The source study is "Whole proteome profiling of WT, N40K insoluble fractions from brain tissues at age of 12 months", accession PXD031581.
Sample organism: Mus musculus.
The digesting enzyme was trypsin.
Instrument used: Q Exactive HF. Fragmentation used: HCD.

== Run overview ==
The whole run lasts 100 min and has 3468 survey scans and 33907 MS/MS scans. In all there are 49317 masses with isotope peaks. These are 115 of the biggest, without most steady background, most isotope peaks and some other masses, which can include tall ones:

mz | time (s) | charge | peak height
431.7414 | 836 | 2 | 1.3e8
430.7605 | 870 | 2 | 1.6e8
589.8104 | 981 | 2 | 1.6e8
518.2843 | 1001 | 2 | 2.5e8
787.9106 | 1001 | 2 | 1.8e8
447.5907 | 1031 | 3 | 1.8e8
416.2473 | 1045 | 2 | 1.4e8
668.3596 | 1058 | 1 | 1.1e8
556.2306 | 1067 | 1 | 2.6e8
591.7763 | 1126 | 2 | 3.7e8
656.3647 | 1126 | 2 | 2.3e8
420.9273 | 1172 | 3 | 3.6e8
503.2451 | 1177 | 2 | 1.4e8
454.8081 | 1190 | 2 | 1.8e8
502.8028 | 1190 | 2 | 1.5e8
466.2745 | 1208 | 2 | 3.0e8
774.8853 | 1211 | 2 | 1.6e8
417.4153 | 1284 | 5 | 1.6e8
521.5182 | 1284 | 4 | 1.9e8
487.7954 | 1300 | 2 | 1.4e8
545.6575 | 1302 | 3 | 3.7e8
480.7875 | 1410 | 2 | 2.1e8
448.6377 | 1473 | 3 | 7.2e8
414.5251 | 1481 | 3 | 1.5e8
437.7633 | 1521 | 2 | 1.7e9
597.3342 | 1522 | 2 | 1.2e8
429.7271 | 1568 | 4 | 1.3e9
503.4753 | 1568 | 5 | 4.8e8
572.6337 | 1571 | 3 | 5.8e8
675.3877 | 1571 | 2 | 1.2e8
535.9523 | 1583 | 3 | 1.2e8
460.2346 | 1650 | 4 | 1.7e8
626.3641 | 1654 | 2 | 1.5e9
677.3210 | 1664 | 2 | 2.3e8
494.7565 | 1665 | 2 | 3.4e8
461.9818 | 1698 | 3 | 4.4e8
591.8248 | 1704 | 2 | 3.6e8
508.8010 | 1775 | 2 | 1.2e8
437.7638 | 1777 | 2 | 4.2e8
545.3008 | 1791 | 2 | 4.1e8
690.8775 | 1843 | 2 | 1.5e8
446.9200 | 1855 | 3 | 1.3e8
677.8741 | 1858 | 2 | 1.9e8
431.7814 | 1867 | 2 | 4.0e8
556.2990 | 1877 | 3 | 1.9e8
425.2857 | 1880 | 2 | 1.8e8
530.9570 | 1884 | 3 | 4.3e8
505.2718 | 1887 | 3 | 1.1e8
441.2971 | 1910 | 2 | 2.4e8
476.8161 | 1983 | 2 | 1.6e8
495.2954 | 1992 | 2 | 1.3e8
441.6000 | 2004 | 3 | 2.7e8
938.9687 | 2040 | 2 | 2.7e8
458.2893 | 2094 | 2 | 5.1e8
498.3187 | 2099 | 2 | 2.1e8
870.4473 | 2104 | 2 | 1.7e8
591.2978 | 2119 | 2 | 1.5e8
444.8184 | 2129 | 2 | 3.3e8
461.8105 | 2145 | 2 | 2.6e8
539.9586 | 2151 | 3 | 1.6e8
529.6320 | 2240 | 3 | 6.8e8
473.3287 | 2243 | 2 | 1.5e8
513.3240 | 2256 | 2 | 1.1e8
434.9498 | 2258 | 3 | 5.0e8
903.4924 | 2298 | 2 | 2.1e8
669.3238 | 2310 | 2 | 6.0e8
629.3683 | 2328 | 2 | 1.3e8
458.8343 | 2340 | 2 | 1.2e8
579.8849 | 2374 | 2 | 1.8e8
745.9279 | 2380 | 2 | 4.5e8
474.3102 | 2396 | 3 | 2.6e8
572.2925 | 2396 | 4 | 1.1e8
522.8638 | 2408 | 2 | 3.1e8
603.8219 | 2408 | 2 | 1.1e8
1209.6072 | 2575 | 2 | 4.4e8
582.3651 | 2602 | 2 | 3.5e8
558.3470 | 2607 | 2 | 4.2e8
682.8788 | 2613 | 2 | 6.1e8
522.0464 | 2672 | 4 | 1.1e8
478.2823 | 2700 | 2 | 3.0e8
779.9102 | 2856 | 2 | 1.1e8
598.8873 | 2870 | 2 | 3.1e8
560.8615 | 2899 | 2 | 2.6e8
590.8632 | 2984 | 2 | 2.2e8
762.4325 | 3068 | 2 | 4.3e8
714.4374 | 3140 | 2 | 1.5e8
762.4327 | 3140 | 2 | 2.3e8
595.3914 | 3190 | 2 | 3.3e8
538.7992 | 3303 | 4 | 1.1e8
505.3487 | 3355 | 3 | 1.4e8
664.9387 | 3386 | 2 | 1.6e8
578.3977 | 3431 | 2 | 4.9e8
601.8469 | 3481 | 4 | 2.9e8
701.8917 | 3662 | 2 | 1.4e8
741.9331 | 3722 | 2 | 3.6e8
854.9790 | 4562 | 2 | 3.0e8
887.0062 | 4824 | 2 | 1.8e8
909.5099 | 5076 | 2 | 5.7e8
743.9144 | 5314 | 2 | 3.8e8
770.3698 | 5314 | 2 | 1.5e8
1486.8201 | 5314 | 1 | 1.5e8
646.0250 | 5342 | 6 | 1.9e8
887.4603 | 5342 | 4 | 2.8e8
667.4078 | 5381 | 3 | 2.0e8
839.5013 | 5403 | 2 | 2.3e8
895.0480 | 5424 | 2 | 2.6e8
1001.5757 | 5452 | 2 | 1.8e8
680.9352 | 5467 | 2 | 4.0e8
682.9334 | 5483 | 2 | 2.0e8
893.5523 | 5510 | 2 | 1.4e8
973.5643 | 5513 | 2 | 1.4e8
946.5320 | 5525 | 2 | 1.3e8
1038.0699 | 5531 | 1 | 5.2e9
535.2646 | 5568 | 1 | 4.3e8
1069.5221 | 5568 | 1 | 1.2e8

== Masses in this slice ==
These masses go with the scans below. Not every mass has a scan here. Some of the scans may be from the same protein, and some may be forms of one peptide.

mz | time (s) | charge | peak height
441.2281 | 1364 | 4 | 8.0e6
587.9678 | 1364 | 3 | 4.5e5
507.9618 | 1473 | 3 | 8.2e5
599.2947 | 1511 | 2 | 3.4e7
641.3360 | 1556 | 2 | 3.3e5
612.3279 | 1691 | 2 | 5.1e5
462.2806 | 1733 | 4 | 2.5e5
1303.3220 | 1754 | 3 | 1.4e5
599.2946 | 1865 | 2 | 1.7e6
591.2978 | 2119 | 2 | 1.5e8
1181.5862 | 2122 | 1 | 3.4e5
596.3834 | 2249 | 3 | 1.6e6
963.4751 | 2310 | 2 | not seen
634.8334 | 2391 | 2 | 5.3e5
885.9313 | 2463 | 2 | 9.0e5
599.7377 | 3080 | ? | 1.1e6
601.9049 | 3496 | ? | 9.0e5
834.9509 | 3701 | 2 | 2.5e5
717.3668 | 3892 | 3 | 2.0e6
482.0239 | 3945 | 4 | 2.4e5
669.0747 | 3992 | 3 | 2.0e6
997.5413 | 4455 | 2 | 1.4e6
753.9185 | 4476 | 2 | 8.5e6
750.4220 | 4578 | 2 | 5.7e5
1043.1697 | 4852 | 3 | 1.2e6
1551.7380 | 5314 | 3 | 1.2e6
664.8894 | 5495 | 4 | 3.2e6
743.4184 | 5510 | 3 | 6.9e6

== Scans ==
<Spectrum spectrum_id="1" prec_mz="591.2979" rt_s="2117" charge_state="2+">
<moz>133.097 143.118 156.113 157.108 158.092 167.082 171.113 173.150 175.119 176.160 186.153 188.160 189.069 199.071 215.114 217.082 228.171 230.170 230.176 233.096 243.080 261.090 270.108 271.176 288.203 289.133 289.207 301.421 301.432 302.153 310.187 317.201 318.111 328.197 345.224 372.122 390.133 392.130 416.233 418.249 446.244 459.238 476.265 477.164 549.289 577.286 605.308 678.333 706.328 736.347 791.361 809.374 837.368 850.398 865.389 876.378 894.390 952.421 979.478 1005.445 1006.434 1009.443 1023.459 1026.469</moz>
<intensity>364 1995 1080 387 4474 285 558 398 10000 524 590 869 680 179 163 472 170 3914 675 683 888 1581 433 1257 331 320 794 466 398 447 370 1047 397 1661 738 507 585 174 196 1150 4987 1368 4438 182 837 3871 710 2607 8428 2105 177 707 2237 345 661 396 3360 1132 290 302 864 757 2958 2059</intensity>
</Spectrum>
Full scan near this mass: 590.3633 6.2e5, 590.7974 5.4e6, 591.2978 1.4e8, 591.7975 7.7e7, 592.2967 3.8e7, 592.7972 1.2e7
Marked peaks: 175.119 y1 +R, 288.203 y2 +L, 345.224 y3 +G, 476.265 y4 +M, 605.308 y5 +E, 736.347 y6 +M, 865.389 y7 +E, 317.201 b1 +[TMT6plex]-S, 446.244 b2 +E, 577.286 b3 +M, 706.328 b4 +E, 837.368 b5 +M, 894.390 b6 +G, 157.108 y1-H2O, 158.092 y1-NH3, 271.176 y2-NH3, 328.197 y3-NH3, 459.238 y4-NH3, 876.378 b6-H2O, 289.207 a1, 418.249 a2, 549.289 a3, 678.333 a4, 809.374 a5, 143.118 int(GL-CO), 171.113 int(GL), 189.069 int(MG), 233.096 int(EM-CO), 243.080 int(EM-H2O), 261.090 int(EM), 302.153 int(MGL), 318.111 int(EMG), 372.122 int(EME-H2O), 390.133 int(EME), 392.130 int(MEM), 230.170 cleaved tag
Hits:
* [TMT6plex]-SEMEMGLR 99%

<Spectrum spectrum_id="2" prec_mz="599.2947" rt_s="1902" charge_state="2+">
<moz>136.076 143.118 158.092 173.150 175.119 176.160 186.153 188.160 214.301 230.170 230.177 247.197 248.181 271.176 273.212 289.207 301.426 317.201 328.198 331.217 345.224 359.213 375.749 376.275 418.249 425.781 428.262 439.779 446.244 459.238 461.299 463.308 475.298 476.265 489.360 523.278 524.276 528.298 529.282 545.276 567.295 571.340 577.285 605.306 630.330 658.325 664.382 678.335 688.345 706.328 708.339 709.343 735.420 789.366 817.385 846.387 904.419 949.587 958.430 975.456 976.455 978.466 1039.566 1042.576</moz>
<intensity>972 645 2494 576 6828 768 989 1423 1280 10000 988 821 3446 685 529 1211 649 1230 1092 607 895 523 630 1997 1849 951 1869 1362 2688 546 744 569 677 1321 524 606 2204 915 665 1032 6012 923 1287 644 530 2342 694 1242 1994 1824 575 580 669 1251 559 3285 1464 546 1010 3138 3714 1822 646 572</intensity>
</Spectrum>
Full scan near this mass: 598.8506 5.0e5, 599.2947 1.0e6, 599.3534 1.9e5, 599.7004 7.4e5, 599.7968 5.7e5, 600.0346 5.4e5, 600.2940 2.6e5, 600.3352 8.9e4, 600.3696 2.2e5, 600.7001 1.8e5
Against scan 1, this peptide measures about 15.99 Da heavier. Recurring here: scan 1's b1, b2, y1, y3, y4 and y5.
Marked peaks: 175.119 y1 +R, 345.224 y3 +GL, 476.265 y4 +M, 605.306 y5 +E, 317.201 b1 +[TMT6plex]-S, 446.244 b2 +E, 158.092 y1-NH3, 271.176 y2-NH3, 328.198 y3-NH3, 459.238 y4-NH3, 688.345 y6-CH4SO, 817.385 y7-CH4SO, 529.282 b3-CH4SO, 658.325 b4-CH4SO, 789.366 b5-CH4SO, 846.387 b6-CH4SO, 289.207 a1, 418.249 a2, 567.295 precursor-CH4SO^2, 230.170 cleaved tag
Hits:
* [TMT6plex]-SEM[Oxidation]EMGLR 75%
* [TMT6plex]-SEMEM[Oxidation]GLR 25%
The site of the modification is ambiguous.

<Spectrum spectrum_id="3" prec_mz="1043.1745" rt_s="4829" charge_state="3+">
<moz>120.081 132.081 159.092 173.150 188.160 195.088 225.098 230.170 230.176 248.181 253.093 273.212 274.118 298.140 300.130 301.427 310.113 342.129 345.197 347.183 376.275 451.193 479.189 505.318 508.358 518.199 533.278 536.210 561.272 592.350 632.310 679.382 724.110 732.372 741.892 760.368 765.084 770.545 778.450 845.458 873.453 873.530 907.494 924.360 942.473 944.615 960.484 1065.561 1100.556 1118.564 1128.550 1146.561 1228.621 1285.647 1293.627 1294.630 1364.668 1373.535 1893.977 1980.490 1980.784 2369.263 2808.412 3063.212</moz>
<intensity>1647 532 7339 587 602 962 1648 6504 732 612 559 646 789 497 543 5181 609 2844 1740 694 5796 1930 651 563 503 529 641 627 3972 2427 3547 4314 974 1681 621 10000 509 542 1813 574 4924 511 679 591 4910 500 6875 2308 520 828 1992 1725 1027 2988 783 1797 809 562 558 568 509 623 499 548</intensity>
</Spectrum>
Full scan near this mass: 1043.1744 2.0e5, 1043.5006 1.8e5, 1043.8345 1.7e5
Marked peaks: 376.275 y1 +K[TMT6plex], 505.318 y2 +E, 592.350 y3 +S, 679.382 y4 +S, 778.450 y5 +V, 907.494 y6 +E, 1065.561 y8 +GT, 1228.621 y9 +Y, 1285.647 y10 +G, 345.197 b1 +[TMT6plex]-D, 561.272 b3 +SE, 632.310 b4 +A, 760.368 b5 +Q, 873.453 b6 +I, 960.484 b7 +S, 1146.561 b8 +W, 1293.627 b9 +F, 1364.668 b10 +A, 942.473 b7-H2O, 1128.550 b8-H2O, 732.372 a5, 845.458 a6, 1118.564 a8, 195.088 int(HG), 225.098 int(DH-CO), 253.093 int(DH), 274.118 int(SW), 298.140 int(APE), 310.113 int(DHG), 342.129 int(PED), 479.189 int(PEDH), 536.210 int(PEDHG), 120.081 Imm-F, 159.092 Imm-W, 230.170 cleaved tag
Hits:
* [TMT6plex]-DSEAQISWFAPEDHGYGTEVSSEK[TMT6plex] 99%

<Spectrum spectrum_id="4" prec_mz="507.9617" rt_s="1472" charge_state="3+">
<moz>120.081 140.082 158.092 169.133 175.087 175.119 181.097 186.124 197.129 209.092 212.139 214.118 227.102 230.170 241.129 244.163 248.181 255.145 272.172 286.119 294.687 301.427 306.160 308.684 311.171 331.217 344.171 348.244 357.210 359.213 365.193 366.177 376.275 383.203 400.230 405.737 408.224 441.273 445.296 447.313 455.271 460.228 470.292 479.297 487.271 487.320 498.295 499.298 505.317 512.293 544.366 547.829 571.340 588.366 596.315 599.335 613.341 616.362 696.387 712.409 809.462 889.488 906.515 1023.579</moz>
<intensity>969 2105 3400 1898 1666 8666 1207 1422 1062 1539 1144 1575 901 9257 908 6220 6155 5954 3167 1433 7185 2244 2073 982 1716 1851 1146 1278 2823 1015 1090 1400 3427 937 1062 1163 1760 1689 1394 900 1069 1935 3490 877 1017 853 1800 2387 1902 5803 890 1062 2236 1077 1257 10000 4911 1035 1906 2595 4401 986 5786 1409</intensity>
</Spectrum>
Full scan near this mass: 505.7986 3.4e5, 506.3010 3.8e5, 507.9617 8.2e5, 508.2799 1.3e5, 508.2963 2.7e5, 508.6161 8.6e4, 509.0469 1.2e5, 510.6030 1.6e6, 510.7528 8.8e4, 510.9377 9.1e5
Marked peaks: 175.119 y1 +R, 272.172 y2 +P, 400.230 y3 +Q, 499.298 y4 +V, 613.341 y5 +N, 712.409 y6 +V, 809.462 y7 +P, 906.515 y8 +P, 331.217 b1 +[TMT6plex]-T, 487.320 b2 +R, 244.163 b2^2, 616.362 b3 +E, 308.684 b3^2, 357.210 b4^2 +P, 405.737 b5^2 +P, 455.271 b6^2 +V, 1023.579 b7 +N, 512.293 b7^2, 158.092 y1-NH3, 255.145 y2-NH3, 383.203 y3-NH3, 596.315 y5-NH3, 889.488 y8-NH3, 470.292 b2-NH3, 599.335 b3-NH3, 696.387 b4-NH3, 588.366 a3, 169.133 int(PV-CO), 186.124 int(VN-CO), 197.129 int(PV), 209.092 int(EP-H2O), 214.118 int(VN), 227.102 int(EP), 311.171 int(PVN), 408.224 int(PPVN), 230.170 cleaved tag
Hits:
* [TMT6plex]-TREPPVNVQPR 99%

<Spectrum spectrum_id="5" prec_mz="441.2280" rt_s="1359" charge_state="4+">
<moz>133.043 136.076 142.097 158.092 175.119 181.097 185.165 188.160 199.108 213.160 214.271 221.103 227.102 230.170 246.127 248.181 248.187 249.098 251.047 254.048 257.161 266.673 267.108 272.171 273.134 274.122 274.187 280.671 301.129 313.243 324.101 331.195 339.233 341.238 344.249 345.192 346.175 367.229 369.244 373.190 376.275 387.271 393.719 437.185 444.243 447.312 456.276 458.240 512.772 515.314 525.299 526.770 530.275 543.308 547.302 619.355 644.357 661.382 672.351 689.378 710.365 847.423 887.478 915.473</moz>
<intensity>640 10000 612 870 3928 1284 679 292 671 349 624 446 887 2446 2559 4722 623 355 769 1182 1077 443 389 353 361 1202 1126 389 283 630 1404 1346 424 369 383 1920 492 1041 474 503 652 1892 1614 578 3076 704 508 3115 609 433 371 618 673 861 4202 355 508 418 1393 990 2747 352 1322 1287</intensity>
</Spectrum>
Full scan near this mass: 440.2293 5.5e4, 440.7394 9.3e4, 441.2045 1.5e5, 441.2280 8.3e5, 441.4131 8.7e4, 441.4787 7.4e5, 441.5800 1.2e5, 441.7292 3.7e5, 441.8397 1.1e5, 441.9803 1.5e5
Marked peaks: 175.119 y1 +R, 274.187 y2 +V, 387.271 y3 +L, 547.302 y4 +C[Carbamidomethyl], 710.365 y5 +Y, 847.423 y6 +H, 280.671 b3^2 +[TMT6plex]-RSS, 689.378 b4 +E, 345.192 b4^2, 393.719 b5^2 +P, 915.473 b6 +E, 458.240 b6^2, 526.770 b7^2 +H, 158.092 y1-NH3, 257.161 y2-NH3, 530.275 y4-NH3, 456.276 b2-NH3, 543.308 b3-NH3, 672.351 b4-NH3, 661.382 a4, 887.478 a6, 185.165 int(LV-CO), 199.108 int(EP-CO), 213.160 int(LV), 227.102 int(EP), 246.127 int(C[Carbamidomethyl]L-CO), 249.098 int(EH-H2O), 267.108 int(EH), 273.134 int(HY-CO), 274.122 int(C[Carbamidomethyl]L), 301.129 int(HY), 324.101 int(YC[Carbamidomethyl]), 373.190 int(C[Carbamidomethyl]LV), 437.185 int(YC[Carbamidomethyl]L), 133.043 Imm-C(cam), 136.076 Imm-Y, 230.170 cleaved tag
Hits:
* [TMT6plex]-RSSEPEHYC[Carbamidomethyl]LVR 99%

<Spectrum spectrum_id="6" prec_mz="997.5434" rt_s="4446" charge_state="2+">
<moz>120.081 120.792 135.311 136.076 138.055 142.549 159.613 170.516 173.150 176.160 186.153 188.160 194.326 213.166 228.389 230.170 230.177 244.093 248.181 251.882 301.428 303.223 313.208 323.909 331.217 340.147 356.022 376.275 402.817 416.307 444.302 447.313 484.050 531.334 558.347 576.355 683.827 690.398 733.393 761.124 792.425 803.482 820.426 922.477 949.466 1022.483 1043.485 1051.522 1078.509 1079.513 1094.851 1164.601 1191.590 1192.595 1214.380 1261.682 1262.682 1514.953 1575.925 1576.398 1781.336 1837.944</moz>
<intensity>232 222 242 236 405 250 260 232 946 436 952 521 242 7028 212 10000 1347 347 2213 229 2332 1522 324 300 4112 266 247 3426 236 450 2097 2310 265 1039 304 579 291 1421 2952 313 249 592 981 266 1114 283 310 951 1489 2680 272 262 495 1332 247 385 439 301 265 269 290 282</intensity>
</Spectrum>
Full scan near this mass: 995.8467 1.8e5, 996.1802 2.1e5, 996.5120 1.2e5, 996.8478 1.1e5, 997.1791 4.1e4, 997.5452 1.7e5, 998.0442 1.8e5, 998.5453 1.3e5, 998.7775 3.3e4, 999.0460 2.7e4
Marked peaks: 376.275 y1 +K[TMT6plex], 447.313 y2 +A, 576.355 y3 +E, 690.398 y4 +N, 803.482 y5 +L, 1261.682 y9, 331.217 b1 +[TMT6plex]-T, 444.302 b2 +L, 531.334 b3 +S, 733.393 b5 +SD, 820.426 b6 +S, 949.466 b7 +E, 1078.509 b8 +E, 1191.590 b9 +L, 558.347 y3-H2O, 303.223 a1, 416.307 a2, 792.425 a6, 230.170 cleaved tag, 1262.682 y9 iso1
Hits:
* [TMT6plex]-TLSSDSEELLNEAK[TMT6plex] 99%

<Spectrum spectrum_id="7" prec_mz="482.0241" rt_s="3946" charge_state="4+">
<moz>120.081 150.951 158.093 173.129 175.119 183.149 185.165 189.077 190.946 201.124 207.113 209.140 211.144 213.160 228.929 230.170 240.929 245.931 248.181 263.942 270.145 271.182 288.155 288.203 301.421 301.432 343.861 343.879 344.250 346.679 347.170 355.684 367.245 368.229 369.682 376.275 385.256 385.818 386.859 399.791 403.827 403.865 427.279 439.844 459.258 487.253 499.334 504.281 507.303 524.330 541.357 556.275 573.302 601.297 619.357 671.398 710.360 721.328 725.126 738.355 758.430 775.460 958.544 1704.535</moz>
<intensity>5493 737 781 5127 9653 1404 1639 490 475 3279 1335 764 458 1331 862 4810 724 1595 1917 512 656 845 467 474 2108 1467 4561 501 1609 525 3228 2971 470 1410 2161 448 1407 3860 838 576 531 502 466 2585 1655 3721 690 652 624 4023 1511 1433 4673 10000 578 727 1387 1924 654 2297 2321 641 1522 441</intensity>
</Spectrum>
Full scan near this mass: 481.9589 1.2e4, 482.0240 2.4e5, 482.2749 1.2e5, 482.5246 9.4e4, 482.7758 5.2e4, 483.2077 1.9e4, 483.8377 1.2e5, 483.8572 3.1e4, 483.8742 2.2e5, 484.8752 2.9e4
Marked peaks: 175.119 y1 +R, 541.357 y4 +PIR, 271.182 y4^2, 775.460 y6 +SF, 487.253 b2 +[TMT6plex]-PC[Carbamidomethyl], 601.297 b3 +N, 738.355 b4 +H, 369.682 b4^2, 158.093 y1-NH3, 427.279 y3-NH3, 524.330 y4-NH3, 671.398 y5-NH3, 758.430 y6-NH3, 958.544 y8-NH3, 721.328 b4-NH3, 459.258 a2, 573.302 a3, 710.360 a4, 173.129 int(LS-CO), 183.149 int(PI-CO), 185.165 int(VL-CO), 201.124 int(LS), 211.144 int(PI), 213.160 int(VL), 270.145 int(SLS-H2O), 288.155 int(SLS), 367.245 int(PIR), 120.081 Imm-F, 230.170 cleaved tag
Hits:
* [TMT6plex]-PC[Carbamidomethyl]NHVLSLSFPIRR 90%

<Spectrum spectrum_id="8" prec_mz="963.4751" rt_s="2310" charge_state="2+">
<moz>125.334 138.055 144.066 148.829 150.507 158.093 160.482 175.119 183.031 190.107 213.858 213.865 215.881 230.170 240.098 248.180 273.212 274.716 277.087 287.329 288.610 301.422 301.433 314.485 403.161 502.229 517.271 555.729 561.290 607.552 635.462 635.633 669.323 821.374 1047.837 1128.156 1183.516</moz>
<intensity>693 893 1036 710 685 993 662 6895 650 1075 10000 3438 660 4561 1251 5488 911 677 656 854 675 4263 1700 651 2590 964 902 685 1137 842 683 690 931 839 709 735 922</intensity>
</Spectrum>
Marked peaks: nothing assigned
Hits: unassigned

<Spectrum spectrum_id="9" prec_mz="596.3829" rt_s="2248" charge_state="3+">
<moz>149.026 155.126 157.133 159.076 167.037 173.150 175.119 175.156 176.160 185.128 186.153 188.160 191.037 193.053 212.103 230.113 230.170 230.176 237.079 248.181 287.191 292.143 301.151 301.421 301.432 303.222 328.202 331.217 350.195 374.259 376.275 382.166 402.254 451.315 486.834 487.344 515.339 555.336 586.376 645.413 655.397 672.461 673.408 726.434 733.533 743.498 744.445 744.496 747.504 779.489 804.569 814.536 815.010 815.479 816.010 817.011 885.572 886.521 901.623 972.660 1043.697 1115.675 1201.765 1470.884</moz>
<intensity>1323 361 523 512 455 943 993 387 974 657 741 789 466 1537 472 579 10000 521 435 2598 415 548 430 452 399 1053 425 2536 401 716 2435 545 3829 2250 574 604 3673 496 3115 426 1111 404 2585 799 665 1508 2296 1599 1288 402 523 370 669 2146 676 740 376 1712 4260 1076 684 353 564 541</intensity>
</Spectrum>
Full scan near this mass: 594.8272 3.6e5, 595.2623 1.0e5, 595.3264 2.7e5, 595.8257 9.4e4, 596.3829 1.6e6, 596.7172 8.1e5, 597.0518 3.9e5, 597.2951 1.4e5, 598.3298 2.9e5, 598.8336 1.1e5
Marked peaks: 376.275 y1 +K[TMT6plex], 733.533 y2 +K[TMT6plex], 804.569 y3 +A, 901.623 y4 +P, 451.315 y4^2, 972.660 y5 +A, 486.834 y5^2, 1043.697 y6 +A, 1201.765 y8 +SA, 331.217 b1 +[TMT6plex]-T, 402.254 b2 +A, 515.339 b3 +L, 586.376 b4 +A, 673.408 b5 +S, 744.445 b6 +A, 815.479 b7 +A, 886.521 b8 +A, 655.397 b5-H2O, 726.434 b6-H2O, 303.222 a1, 374.259 a2, 487.344 a3, 645.413 a5, 157.133 int(AL-CO), 159.076 int(AS), 185.128 int(AL), 212.103 int(ASA-H2O), 230.113 int(ASA), 301.151 int(ASAA), 230.170 cleaved tag
Hits:
* [TMT6plex]-TALASAAAPAK[TMT6plex]K[TMT6plex] 99%

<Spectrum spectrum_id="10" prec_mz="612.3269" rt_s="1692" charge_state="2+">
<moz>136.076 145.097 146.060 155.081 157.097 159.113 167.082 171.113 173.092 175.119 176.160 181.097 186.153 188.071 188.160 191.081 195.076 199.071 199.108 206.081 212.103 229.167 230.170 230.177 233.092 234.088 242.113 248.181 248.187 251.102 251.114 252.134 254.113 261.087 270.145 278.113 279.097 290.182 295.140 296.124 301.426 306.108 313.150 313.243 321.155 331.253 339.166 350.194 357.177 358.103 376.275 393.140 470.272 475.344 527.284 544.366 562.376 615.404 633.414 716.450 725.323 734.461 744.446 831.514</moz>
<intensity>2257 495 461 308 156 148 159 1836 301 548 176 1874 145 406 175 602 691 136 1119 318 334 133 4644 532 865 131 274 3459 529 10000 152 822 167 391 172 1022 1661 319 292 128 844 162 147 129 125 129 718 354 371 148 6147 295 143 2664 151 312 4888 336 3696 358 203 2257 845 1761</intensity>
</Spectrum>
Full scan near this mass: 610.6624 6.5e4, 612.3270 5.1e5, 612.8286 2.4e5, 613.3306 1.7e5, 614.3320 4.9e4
Marked peaks: 376.275 y1 +K[TMT6plex], 475.344 y2 +V, 562.376 y3 +S, 633.414 y4 +A, 734.461 y5 +T, 831.514 y6 +P, 279.097 b2 +DY, 393.140 b3 +N, 544.366 y3-H2O, 615.404 y4-H2O, 716.450 y5-H2O, 261.087 b2-H2O, 251.102 a2, 145.097 int(TA-CO), 155.081 int(TA-H2O), 171.113 int(PT-CO), 173.092 int(TA), 181.097 int(PT-H2O), 199.108 int(PT), 212.103 int(NP), 252.134 int(PTA-H2O), 270.145 int(PTA), 278.113 int(YN), 295.140 int(NPT-H2O), 313.150 int(NPT), 357.177 int(PTAS), 136.076 Imm-Y, 230.170 cleaved tag
Hits:
* DYNPTASVK[TMT6plex] 99%

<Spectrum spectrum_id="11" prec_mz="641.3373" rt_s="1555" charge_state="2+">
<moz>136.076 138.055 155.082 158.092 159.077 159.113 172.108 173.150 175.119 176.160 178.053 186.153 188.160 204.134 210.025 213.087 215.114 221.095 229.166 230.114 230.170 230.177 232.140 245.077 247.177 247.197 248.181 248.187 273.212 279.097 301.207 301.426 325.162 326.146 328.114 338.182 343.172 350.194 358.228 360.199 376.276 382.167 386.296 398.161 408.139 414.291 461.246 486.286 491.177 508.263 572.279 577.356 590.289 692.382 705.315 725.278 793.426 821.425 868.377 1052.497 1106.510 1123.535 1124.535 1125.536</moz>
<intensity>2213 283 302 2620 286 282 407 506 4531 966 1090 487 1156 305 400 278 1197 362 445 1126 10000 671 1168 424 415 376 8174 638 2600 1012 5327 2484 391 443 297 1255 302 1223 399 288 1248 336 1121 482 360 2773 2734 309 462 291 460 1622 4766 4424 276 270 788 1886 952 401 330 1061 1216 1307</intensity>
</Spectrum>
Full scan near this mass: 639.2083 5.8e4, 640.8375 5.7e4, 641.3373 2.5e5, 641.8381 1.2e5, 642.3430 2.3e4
Marked peaks: 175.119 y1 +R, 232.140 y2 +G, 360.199 y3 +Q, 461.246 y4 +T, 590.289 y5 +E, 705.315 y6 +D, 868.377 y7 +Y, 301.207 b1 +[TMT6plex]-A, 414.291 b2 +I, 577.356 b3 +Y, 692.382 b4 +D, 821.425 b5 +E, 158.092 y1-NH3, 215.114 y2-NH3, 343.172 y3-NH3, 572.279 y5-H2O, 273.212 a1, 386.296 a2, 793.426 a5, 230.114 int(TQ), 245.077 int(DE), 279.097 int(YD), 408.139 int(YDE), 136.076 Imm-Y, 230.170 cleaved tag
Hits:
* [TMT6plex]-AIYDETQGR 99%

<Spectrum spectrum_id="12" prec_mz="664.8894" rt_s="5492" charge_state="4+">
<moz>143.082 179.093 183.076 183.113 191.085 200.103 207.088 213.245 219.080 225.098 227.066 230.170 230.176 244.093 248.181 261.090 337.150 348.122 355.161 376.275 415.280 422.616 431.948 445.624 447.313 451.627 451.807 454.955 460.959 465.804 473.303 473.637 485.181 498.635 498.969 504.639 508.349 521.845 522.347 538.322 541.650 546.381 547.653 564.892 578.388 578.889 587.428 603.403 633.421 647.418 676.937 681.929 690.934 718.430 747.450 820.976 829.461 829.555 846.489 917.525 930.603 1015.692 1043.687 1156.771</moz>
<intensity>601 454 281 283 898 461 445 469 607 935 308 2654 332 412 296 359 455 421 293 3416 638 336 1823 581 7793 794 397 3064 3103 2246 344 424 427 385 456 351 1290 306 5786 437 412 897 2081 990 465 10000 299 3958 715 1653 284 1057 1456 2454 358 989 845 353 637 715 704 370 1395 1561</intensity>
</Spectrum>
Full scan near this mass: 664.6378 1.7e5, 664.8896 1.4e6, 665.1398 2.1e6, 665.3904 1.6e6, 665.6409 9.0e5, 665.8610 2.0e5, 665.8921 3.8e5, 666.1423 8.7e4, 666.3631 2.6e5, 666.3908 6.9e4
Marked peaks: 376.275 y1 +K[TMT6plex], 447.313 y2 +A, 546.381 y3 +V, 603.403 y4 +G, 718.430 y5 +N[Deamidated], 846.489 y6 +Q, 917.525 y7 +A, 587.428 b1 +[TMT6plex]-K[TMT6plex], 829.555 b3 +LE, 415.280 b3^2, 930.603 b4 +T, 465.804 b4^2, 1043.687 b5 +L, 522.347 b5^2, 1156.771 b6 +L, 578.889 b6^2, 647.418 b7^2 +H, 431.948 b7^3, 690.934 b8^2 +S, 460.959 b8^3, 504.639 b9^3 +M, 820.976 b10^2 +E, 547.653 b10^3, 829.461 y6-NH3, 681.929 b8-H2O^2, 747.450 b9-H2O^2, 1015.692 a5, 191.085 int(SM-CO), 200.103 int(AQ), 207.088 int(HS-H2O), 219.080 int(SM), 225.098 int(HS), 244.093 int(QN[Deamidated]), 261.090 int(ME), 348.122 int(SME), 485.181 int(HSME), 230.170 cleaved tag
Hits:
* [TMT6plex]-K[TMT6plex]LETLLHSMEVAQN[Deamidated]GVAK[TMT6plex] 99%

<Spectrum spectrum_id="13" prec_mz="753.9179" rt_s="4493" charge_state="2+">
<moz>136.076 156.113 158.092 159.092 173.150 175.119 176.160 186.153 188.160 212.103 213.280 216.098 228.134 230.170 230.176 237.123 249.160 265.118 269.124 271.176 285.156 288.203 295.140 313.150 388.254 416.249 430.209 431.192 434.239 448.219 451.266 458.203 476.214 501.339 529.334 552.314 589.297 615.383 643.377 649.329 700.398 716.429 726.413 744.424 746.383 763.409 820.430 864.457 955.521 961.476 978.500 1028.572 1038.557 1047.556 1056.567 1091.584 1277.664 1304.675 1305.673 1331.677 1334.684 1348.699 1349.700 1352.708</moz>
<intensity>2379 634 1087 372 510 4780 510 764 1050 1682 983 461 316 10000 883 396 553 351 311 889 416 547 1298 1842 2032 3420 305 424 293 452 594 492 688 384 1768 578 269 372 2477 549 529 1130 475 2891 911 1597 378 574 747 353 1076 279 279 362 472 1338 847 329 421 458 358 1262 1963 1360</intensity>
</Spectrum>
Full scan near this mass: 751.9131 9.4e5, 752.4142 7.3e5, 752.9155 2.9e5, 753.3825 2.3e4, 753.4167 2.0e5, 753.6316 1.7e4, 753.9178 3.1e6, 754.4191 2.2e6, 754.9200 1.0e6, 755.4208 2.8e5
Marked peaks: 175.119 y1 +R, 288.203 y2 +L, 451.266 y3 +Y, 552.314 y4 +T, 763.409 y6 +PN, 864.457 y7 +T, 978.500 y8 +N, 1091.584 y9 +L, 416.249 b1 +[TMT6plex]-W, 529.334 b2 +L, 643.377 b3 +N, 744.424 b4 +T, 955.521 b6 +PN, 1056.567 b7 +T, 158.092 y1-NH3, 271.176 y2-NH3, 434.239 y3-NH3, 649.329 y5-NH3, 746.383 y6-NH3, 961.476 y8-NH3, 726.413 b4-H2O, 1038.557 b7-H2O, 388.254 a1, 501.339 a2, 615.383 a3, 716.429 a4, 1028.572 a7, 212.103 int(PN), 216.098 int(NT), 228.134 int(LN), 237.123 int(TY-CO), 265.118 int(TY), 295.140 int(NTP-H2O), 313.150 int(NTP), 476.214 int(PNTY), 589.297 int(PNTYL), 136.076 Imm-Y, 159.092 Imm-W, 230.170 cleaved tag
Hits:
* [TMT6plex]-WLNTPNTYLR 99%

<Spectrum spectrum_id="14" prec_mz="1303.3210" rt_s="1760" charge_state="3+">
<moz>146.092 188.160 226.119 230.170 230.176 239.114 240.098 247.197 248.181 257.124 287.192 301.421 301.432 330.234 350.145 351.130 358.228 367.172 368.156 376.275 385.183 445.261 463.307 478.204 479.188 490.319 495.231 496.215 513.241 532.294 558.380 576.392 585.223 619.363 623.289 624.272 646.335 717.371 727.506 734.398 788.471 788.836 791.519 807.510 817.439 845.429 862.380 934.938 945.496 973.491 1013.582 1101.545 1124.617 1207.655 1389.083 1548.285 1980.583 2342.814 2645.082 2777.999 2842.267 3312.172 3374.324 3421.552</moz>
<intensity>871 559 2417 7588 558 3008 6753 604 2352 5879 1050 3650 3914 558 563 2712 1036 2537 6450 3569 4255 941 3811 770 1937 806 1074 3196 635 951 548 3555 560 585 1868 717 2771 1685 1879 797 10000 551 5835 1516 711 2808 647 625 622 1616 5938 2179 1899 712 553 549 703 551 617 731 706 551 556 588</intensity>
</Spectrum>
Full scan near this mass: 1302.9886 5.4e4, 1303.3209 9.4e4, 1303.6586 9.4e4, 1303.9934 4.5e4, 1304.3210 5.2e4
Marked peaks: 376.275 y1 +K[TMT6plex], 463.307 y2 +S, 576.392 y3 +L, 788.471 y5 +PD, 1013.582 y7 +PQ, 287.192 b1 +[TMT6plex]-G, 445.261 b3 +SA, 532.294 b4 +S, 646.335 b5 +N, 717.371 b6 +A, 845.429 b7 +Q, 973.491 b8 +Q, 1101.545 b9 +Q, 558.380 y3-H2O, 1124.617 y8-NH3, 817.439 a7, 945.496 a8, 385.183 int(QQQ), 513.241 int(QQQQ), 230.170 cleaved tag
Hits:
* [TMT6plex]-GSASNAQQQQQQQQQQQQQQQQQPQPDLSK[TMT6plex] isolated at M+1 60%
* anything else 40%

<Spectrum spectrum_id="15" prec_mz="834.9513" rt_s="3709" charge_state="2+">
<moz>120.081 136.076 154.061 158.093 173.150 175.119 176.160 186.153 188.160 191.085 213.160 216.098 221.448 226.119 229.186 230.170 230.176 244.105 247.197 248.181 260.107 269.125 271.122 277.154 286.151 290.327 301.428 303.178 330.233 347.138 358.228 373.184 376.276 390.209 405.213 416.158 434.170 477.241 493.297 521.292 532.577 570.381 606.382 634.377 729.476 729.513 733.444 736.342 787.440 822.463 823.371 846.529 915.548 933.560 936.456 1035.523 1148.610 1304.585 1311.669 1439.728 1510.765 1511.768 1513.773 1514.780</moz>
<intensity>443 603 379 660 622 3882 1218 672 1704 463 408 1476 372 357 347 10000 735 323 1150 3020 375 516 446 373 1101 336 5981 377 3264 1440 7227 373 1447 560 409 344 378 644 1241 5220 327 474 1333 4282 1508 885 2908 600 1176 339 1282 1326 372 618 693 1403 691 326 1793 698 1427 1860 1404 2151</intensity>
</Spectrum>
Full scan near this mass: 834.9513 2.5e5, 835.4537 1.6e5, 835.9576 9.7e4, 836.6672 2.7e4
Marked peaks: 175.119 y1 +R, 303.178 y2 +Q, 390.209 y3 +S, 477.241 y4 +S, 736.342 y6 +MQ, 823.371 y7 +S, 936.456 y8 +L, 1035.523 y9 +V, 1148.610 y10 +L, 1311.669 y11 +Y, 358.228 b1 +[TMT6plex]-Q, 521.292 b2 +Y, 634.377 b3 +L, 733.444 b4 +V, 846.529 b5 +L, 933.560 b6 +S, 158.093 y1-NH3, 286.151 y2-NH3, 373.184 y3-NH3, 915.548 b6-H2O, 330.233 a1, 493.297 a2, 606.382 a3, 213.160 int(LV), 216.098 int(QS), 260.107 int(MQ), 277.154 int(YL), 347.138 int(SMQ), 434.170 int(SMQS), 136.076 Imm-Y, 230.170 cleaved tag
Hits:
* [TMT6plex]-QYLVLSMQSSQR 99%

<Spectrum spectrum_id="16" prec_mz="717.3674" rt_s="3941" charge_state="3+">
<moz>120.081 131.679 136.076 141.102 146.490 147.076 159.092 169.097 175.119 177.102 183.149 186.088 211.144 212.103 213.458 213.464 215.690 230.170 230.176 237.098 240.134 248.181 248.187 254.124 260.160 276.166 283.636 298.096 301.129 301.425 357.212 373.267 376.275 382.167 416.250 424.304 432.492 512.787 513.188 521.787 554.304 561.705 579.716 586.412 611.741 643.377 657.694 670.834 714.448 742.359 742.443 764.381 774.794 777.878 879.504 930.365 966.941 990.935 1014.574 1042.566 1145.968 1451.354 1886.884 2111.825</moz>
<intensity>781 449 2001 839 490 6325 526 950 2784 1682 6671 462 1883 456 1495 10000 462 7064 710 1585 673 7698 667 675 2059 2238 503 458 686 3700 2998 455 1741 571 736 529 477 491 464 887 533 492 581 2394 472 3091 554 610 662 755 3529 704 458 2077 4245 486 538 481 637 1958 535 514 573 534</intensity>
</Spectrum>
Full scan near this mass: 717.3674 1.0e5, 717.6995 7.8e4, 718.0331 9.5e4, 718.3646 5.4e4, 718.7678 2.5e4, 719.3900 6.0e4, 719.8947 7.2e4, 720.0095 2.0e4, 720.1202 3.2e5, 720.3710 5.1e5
Marked peaks: 147.076 y1 +Q, 260.160 y2 +L, 357.212 y3 +P, 416.250 b1 +[TMT6plex]-W, 643.377 b3 +LN, 742.443 b4 +V, 879.504 b5 +H, 1042.566 b6 +Y, 521.787 b6^2, 742.359 b10^2, 777.878 b11^2 +A, 512.787 b6-H2O^2, 714.448 a4, 1014.574 a6, 240.134 int(APA), 136.076 Imm-Y, 159.092 Imm-W, 230.170 cleaved tag
Hits:
* [TMT6plex]-WLNVHYHC[Carbamidomethyl]SGAPAAPLQ 99%

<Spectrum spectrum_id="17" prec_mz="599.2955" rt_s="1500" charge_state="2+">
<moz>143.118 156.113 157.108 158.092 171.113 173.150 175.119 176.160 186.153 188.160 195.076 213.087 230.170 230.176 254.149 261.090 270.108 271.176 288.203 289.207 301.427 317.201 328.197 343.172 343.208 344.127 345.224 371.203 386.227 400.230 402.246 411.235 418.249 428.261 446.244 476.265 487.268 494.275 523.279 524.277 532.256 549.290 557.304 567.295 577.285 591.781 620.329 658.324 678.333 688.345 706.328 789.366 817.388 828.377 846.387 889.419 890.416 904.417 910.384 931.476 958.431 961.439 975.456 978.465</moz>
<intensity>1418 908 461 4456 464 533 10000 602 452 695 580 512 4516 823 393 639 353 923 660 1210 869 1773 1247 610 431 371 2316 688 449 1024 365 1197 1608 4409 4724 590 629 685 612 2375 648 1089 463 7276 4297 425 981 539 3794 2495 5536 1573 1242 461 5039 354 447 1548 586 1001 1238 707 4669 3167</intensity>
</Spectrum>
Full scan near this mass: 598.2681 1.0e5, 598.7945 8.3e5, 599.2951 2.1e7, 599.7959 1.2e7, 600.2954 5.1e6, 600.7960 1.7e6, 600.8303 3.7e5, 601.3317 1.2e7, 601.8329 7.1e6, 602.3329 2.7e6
Compared with scan 1, this peptide measures about 16.00 Da heavier. Recurring here: that scan's b1, b2, b3, b4, y1, y2 and y3. Shifted by that mass: scan 1's b6 to 910.384.
Marked peaks: 175.119 y1 +R, 288.203 y2 +L, 345.224 y3 +G, 317.201 b1 +[TMT6plex]-S, 446.244 b2 +E, 577.285 b3 +M, 706.328 b4 +E, 910.384 b6 +M[Oxidation]G, 157.108 y1-H2O, 158.092 y1-NH3, 271.176 y2-NH3, 328.197 y3-NH3, 428.261 y4-CH4SO, 557.304 y5-CH4SO, 688.345 y6-CH4SO, 817.388 y7-CH4SO, 789.366 b5-CH4SO, 846.387 b6-CH4SO, 289.207 a1, 418.249 a2, 549.290 a3, 678.333 a4, 567.295 precursor-CH4SO^2, 230.170 cleaved tag
Hits:
* [TMT6plex]-SEMEM[Oxidation]GLR 98%

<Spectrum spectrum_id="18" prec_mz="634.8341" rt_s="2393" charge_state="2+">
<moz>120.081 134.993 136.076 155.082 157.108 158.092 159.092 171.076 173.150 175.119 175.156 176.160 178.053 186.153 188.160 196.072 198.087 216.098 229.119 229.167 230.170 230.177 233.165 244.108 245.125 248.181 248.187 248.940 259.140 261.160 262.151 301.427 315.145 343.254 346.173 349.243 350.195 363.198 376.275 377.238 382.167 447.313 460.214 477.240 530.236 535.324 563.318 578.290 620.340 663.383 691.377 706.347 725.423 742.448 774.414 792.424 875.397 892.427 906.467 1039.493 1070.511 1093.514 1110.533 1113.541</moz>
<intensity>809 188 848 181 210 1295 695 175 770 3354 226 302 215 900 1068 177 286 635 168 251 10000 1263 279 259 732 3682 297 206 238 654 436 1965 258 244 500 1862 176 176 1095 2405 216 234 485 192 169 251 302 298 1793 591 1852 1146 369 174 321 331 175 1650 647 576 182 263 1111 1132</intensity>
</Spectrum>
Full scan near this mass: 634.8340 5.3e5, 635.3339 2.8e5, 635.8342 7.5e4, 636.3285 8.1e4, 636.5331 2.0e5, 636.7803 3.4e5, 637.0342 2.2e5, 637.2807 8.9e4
Marked peaks: 175.119 y1 +R, 262.151 y2 +S, 363.198 y3 +T, 477.240 y4 +N, 578.290 y5 +T, 706.347 y7 +GA, 892.427 y8 +W, 377.238 b1 +[TMT6plex]-F, 563.318 b2 +W, 620.340 b3 +G, 691.377 b4 +A, 792.424 b5 +T, 906.467 b6 +N, 157.108 y1-H2O, 158.092 y1-NH3, 245.125 y2-NH3, 346.173 y3-NH3, 460.214 y4-NH3, 875.397 y8-NH3, 774.414 b5-H2O, 349.243 a1, 535.324 a2, 663.383 a4, 198.087 int(TN-H2O), 216.098 int(TN), 244.108 int(WG), 315.145 int(WGA), 120.081 Imm-F, 159.092 Imm-W, 230.170 cleaved tag
Hits:
* [TMT6plex]-FWGATNTSR 99%

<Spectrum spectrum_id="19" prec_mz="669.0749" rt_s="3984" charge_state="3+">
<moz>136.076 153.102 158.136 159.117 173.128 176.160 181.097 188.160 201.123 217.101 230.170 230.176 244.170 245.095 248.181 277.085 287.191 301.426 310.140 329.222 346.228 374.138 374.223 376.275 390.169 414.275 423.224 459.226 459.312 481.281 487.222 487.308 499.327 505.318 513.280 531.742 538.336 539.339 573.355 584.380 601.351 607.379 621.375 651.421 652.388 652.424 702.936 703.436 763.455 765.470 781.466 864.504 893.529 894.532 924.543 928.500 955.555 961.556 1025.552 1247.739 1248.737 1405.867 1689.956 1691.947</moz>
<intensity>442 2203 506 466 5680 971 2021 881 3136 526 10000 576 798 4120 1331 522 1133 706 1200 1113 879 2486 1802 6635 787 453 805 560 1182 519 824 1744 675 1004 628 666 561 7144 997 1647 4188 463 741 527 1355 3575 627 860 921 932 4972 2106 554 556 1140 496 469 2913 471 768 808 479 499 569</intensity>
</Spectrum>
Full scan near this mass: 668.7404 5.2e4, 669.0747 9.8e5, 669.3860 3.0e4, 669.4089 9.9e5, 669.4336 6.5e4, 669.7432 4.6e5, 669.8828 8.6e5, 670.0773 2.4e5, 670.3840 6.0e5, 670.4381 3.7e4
Marked peaks: 376.275 y1 +K[TMT6plex], 505.318 y2 +E, 652.388 y3 +F, 765.470 y4 +L, 893.529 y5 +Q, 702.936 y8^2 +PGK[TMT6plex], 287.191 b1 +[TMT6plex]-G, 374.223 b2 +S, 487.308 b3 +L, 601.351 b4 +N, 346.228 a2, 459.312 a3, 573.355 a4, 230.170 cleaved tag, 703.436 y8^2 iso1, 894.532 y5 iso1
Hits:
* [TMT6plex]-GSLNPGK[TMT6plex]QLFEK[TMT6plex] 99%

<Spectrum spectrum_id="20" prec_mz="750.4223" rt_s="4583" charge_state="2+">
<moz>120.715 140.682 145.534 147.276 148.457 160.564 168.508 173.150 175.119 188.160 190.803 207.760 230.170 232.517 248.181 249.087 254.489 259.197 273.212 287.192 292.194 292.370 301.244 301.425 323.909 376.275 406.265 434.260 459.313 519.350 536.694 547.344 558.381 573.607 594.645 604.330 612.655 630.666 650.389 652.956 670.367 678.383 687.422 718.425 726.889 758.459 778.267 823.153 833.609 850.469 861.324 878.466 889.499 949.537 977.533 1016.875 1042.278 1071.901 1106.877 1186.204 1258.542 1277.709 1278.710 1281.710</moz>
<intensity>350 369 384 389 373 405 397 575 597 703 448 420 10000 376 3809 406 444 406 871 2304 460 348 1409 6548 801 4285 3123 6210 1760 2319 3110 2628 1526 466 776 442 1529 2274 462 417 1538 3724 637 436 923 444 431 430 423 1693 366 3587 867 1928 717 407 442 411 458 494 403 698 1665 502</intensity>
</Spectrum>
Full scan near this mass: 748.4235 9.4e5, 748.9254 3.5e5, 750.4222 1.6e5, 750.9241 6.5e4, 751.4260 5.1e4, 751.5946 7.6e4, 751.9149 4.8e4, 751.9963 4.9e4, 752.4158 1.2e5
Marked peaks: 376.275 y1 +K[TMT6plex], 287.192 b1 +[TMT6plex]-G, 434.260 b2 +F, 547.344 b3 +I, 678.383 b4 +M, 878.466 b6 +AE, 977.533 b7 +V, 459.313 y2-CH4SO, 558.381 y3-CH4SO, 687.422 y4-CH4SO, 758.459 y5-CH4SO, 889.499 y6-CH4SO, 259.197 a1, 406.265 a2, 519.350 a3, 650.389 a4, 850.469 a6, 949.537 a7, 718.425 precursor-CH4SO^2, 230.170 cleaved tag
Hits:
* [TMT6plex]-GFIMAEVM[Oxidation]K[TMT6plex] 99%

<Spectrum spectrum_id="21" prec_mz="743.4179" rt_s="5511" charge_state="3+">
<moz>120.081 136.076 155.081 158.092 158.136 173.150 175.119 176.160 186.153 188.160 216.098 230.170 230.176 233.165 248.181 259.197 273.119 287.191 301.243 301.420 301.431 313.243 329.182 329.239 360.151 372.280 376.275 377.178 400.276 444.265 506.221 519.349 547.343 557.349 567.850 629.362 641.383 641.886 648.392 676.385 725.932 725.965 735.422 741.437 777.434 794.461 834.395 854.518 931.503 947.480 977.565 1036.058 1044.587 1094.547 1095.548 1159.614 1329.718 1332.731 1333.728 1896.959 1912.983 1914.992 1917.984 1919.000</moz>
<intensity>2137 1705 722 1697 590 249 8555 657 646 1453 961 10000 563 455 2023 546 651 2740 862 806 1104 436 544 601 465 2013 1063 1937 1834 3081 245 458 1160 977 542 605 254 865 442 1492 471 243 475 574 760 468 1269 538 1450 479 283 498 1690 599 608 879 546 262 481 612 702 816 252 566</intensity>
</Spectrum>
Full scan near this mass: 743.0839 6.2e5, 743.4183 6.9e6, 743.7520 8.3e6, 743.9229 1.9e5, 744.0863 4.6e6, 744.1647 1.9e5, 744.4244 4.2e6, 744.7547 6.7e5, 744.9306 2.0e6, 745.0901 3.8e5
Marked peaks: 175.119 y1 +R, 377.178 y3 +SD, 506.221 y4 +E, 834.395 y7 +SQI, 947.480 y8 +L, 1094.547 y9 +F, 287.191 b1 +[TMT6plex]-G, 400.276 b2 +I, 547.343 b3 +F, 676.385 b4 +E, 777.434 b5 +T, 567.850 b6^2 +K[TMT6plex], 641.383 b7^2 +F, 741.437 b9^2 +LS, 158.092 y1-NH3, 273.119 y2-NH3, 360.151 y3-NH3, 259.197 a1, 372.280 a2, 519.349 a3, 648.392 a4, 216.098 int(SQ), 329.182 int(LSQ), 735.422 int(FETK[TMT6plex]), 120.081 Imm-F, 230.170 cleaved tag, 1095.548 y9 iso1
Hits:
* [TMT6plex]-GIFETK[TMT6plex]FLSQIESDR 99%

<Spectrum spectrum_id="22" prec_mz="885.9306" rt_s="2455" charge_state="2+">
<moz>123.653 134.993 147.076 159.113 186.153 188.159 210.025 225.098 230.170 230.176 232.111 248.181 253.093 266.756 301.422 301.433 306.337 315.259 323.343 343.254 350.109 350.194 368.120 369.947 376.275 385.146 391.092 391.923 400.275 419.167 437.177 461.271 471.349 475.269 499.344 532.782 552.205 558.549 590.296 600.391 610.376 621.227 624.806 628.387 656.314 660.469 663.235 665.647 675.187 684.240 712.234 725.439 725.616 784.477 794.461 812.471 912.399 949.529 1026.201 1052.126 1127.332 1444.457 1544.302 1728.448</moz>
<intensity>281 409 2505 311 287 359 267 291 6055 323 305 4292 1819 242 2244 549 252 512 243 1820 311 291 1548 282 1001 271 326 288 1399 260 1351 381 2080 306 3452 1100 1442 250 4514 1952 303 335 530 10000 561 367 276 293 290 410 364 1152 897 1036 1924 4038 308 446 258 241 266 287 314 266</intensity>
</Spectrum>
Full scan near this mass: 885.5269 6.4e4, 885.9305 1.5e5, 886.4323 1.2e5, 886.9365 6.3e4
Marked peaks: 147.076 y1 +Q, 343.254 b1 +[TMT6plex]-L, 400.275 b2 +G, 499.344 b3 +V, 628.387 b4 +E, 725.439 b5 +P, 812.471 b6 +S, 949.529 b7 +H, 475.269 b7^2, 532.782 b8^2 +D, 590.296 b9^2 +D, 610.376 b4-H2O, 794.461 b6-H2O, 315.259 a1, 471.349 a3, 600.391 a4, 784.477 a6, 225.098 int(SH), 253.093 int(HD), 368.120 int(HDD), 391.092 int(DDC[Carbamidomethyl]), 437.177 int(PSHD), 552.205 int(PSHDD), 712.234 int(PSHDDC[Carbamidomethyl]), 230.170 cleaved tag
Hits:
* [TMT6plex]-LGVEPSHDDC[Carbamidomethyl]VSVQ 99%

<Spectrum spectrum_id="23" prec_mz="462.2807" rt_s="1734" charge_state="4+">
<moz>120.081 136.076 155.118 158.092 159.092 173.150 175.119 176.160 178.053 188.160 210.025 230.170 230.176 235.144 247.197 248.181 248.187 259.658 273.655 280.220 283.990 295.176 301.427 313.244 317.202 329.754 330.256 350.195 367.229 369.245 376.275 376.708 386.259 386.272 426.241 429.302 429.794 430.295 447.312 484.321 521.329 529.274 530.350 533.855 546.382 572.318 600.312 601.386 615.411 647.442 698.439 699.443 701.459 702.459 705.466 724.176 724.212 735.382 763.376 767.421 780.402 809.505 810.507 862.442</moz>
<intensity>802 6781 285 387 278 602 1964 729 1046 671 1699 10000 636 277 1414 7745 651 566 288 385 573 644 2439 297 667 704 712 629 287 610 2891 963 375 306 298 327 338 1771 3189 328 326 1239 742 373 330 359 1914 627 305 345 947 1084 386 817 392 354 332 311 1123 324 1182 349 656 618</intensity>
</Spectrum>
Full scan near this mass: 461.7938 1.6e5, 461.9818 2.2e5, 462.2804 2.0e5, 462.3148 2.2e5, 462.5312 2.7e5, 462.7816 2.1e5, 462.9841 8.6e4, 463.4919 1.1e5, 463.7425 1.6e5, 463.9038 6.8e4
Marked peaks: 376.275 y1 +K[TMT6plex], 447.312 y2 +A, 484.321 y4^2 +YK[TMT6plex], 533.855 y5^2 +V, 386.272 b1 +[TMT6plex]-R, 273.655 b2^2 +C[Carbamidomethyl], 780.402 b4 +AY, 429.302 y2-H2O, 529.274 b2-NH3, 600.312 b3-NH3, 763.376 b4-NH3, 862.442 b5-NH3, 136.076 Imm-Y, 230.170 cleaved tag
Hits:
* [TMT6plex]-RC[Carbamidomethyl]AYVYK[TMT6plex]AK[TMT6plex] 99%

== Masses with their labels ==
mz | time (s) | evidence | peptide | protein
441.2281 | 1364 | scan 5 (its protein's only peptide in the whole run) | [TMT6plex]-RSSEPEHYC[Carbamidomethyl]LVR | Itpka (rests on one peptide)
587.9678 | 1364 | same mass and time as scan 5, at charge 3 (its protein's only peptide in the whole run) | [TMT6plex]-RSSEPEHYC[Carbamidomethyl]LVR | Itpka (rests on one peptide)
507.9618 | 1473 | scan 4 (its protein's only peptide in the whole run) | [TMT6plex]-TREPPVNVQPR | Usp21 (rests on one peptide)
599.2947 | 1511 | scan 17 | [TMT6plex]-SEMEM[Oxidation]GLR | Hk1
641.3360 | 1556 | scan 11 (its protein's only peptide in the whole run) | [TMT6plex]-AIYDETQGR | Smchd1 (rests on one peptide)
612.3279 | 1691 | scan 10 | DYNPTASVK[TMT6plex] | Hk1
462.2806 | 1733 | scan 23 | [TMT6plex]-RC[Carbamidomethyl]AYVYK[TMT6plex]AK[TMT6plex] | Rpl35a
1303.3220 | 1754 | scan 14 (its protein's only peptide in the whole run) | [TMT6plex]-GSASNAQQQQQQQQQQQQQQQQQPQPDLSK[TMT6plex] isolated at M+1 (uncertain) | Nr3c1, if the peptide is right (rests on one peptide)
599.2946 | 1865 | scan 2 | [TMT6plex]-SEM[Oxidation]EMGLR (site uncertain) | Hk1
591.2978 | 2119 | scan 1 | [TMT6plex]-SEMEMGLR | Hk1
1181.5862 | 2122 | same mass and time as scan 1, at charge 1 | [TMT6plex]-SEMEMGLR | Hk1
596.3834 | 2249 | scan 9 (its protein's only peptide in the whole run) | [TMT6plex]-TALASAAAPAK[TMT6plex]K[TMT6plex] | Fmn2 (rests on one peptide)
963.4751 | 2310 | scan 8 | unknown | -
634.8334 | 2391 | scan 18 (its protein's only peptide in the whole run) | [TMT6plex]-FWGATNTSR | Rcc2 (rests on one peptide)
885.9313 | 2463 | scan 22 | [TMT6plex]-LGVEPSHDDC[Carbamidomethyl]VSVQ | Hk1
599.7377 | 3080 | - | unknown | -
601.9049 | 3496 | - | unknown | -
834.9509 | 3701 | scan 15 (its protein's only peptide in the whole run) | [TMT6plex]-QYLVLSMQSSQR | Pnoc (rests on one peptide)
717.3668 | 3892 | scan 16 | [TMT6plex]-WLNVHYHC[Carbamidomethyl]SGAPAAPLQ | Camk2g
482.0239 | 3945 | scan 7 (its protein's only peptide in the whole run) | [TMT6plex]-PC[Carbamidomethyl]NHVLSLSFPIRR | Glud1 (rests on one peptide)
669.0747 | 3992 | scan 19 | [TMT6plex]-GSLNPGK[TMT6plex]QLFEK[TMT6plex] | Hk1 (or a close relative)
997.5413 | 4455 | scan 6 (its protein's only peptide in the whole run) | [TMT6plex]-TLSSDSEELLNEAK[TMT6plex] | Lama3 (rests on one peptide)
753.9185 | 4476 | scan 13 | [TMT6plex]-WLNTPNTYLR | Add2
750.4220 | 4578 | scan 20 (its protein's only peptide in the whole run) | [TMT6plex]-GFIMAEVM[Oxidation]K[TMT6plex] | Ola1 (rests on one peptide)
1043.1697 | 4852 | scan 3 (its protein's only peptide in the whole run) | [TMT6plex]-DSEAQISWFAPEDHGYGTEVSSEK[TMT6plex] | Dhx36 (rests on one peptide)
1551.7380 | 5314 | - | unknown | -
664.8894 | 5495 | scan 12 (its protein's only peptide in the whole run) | [TMT6plex]-K[TMT6plex]LETLLHSMEVAQN[Deamidated]GVAK[TMT6plex] | Snph (rests on one peptide)
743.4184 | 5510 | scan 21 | [TMT6plex]-GIFETK[TMT6plex]FLSQIESDR | Hk1 (or a close relative)

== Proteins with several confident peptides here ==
- Scans 1, 2, 10, 17, 19, 21 and 22: 5 peptides of Hexokinase-1 (Hk1, P17710). These scans cover residues 110-118, 340-351, 415-428, 549-556 and 836-850 of its 974 residues. 2 of the peptides could also come from a close relative.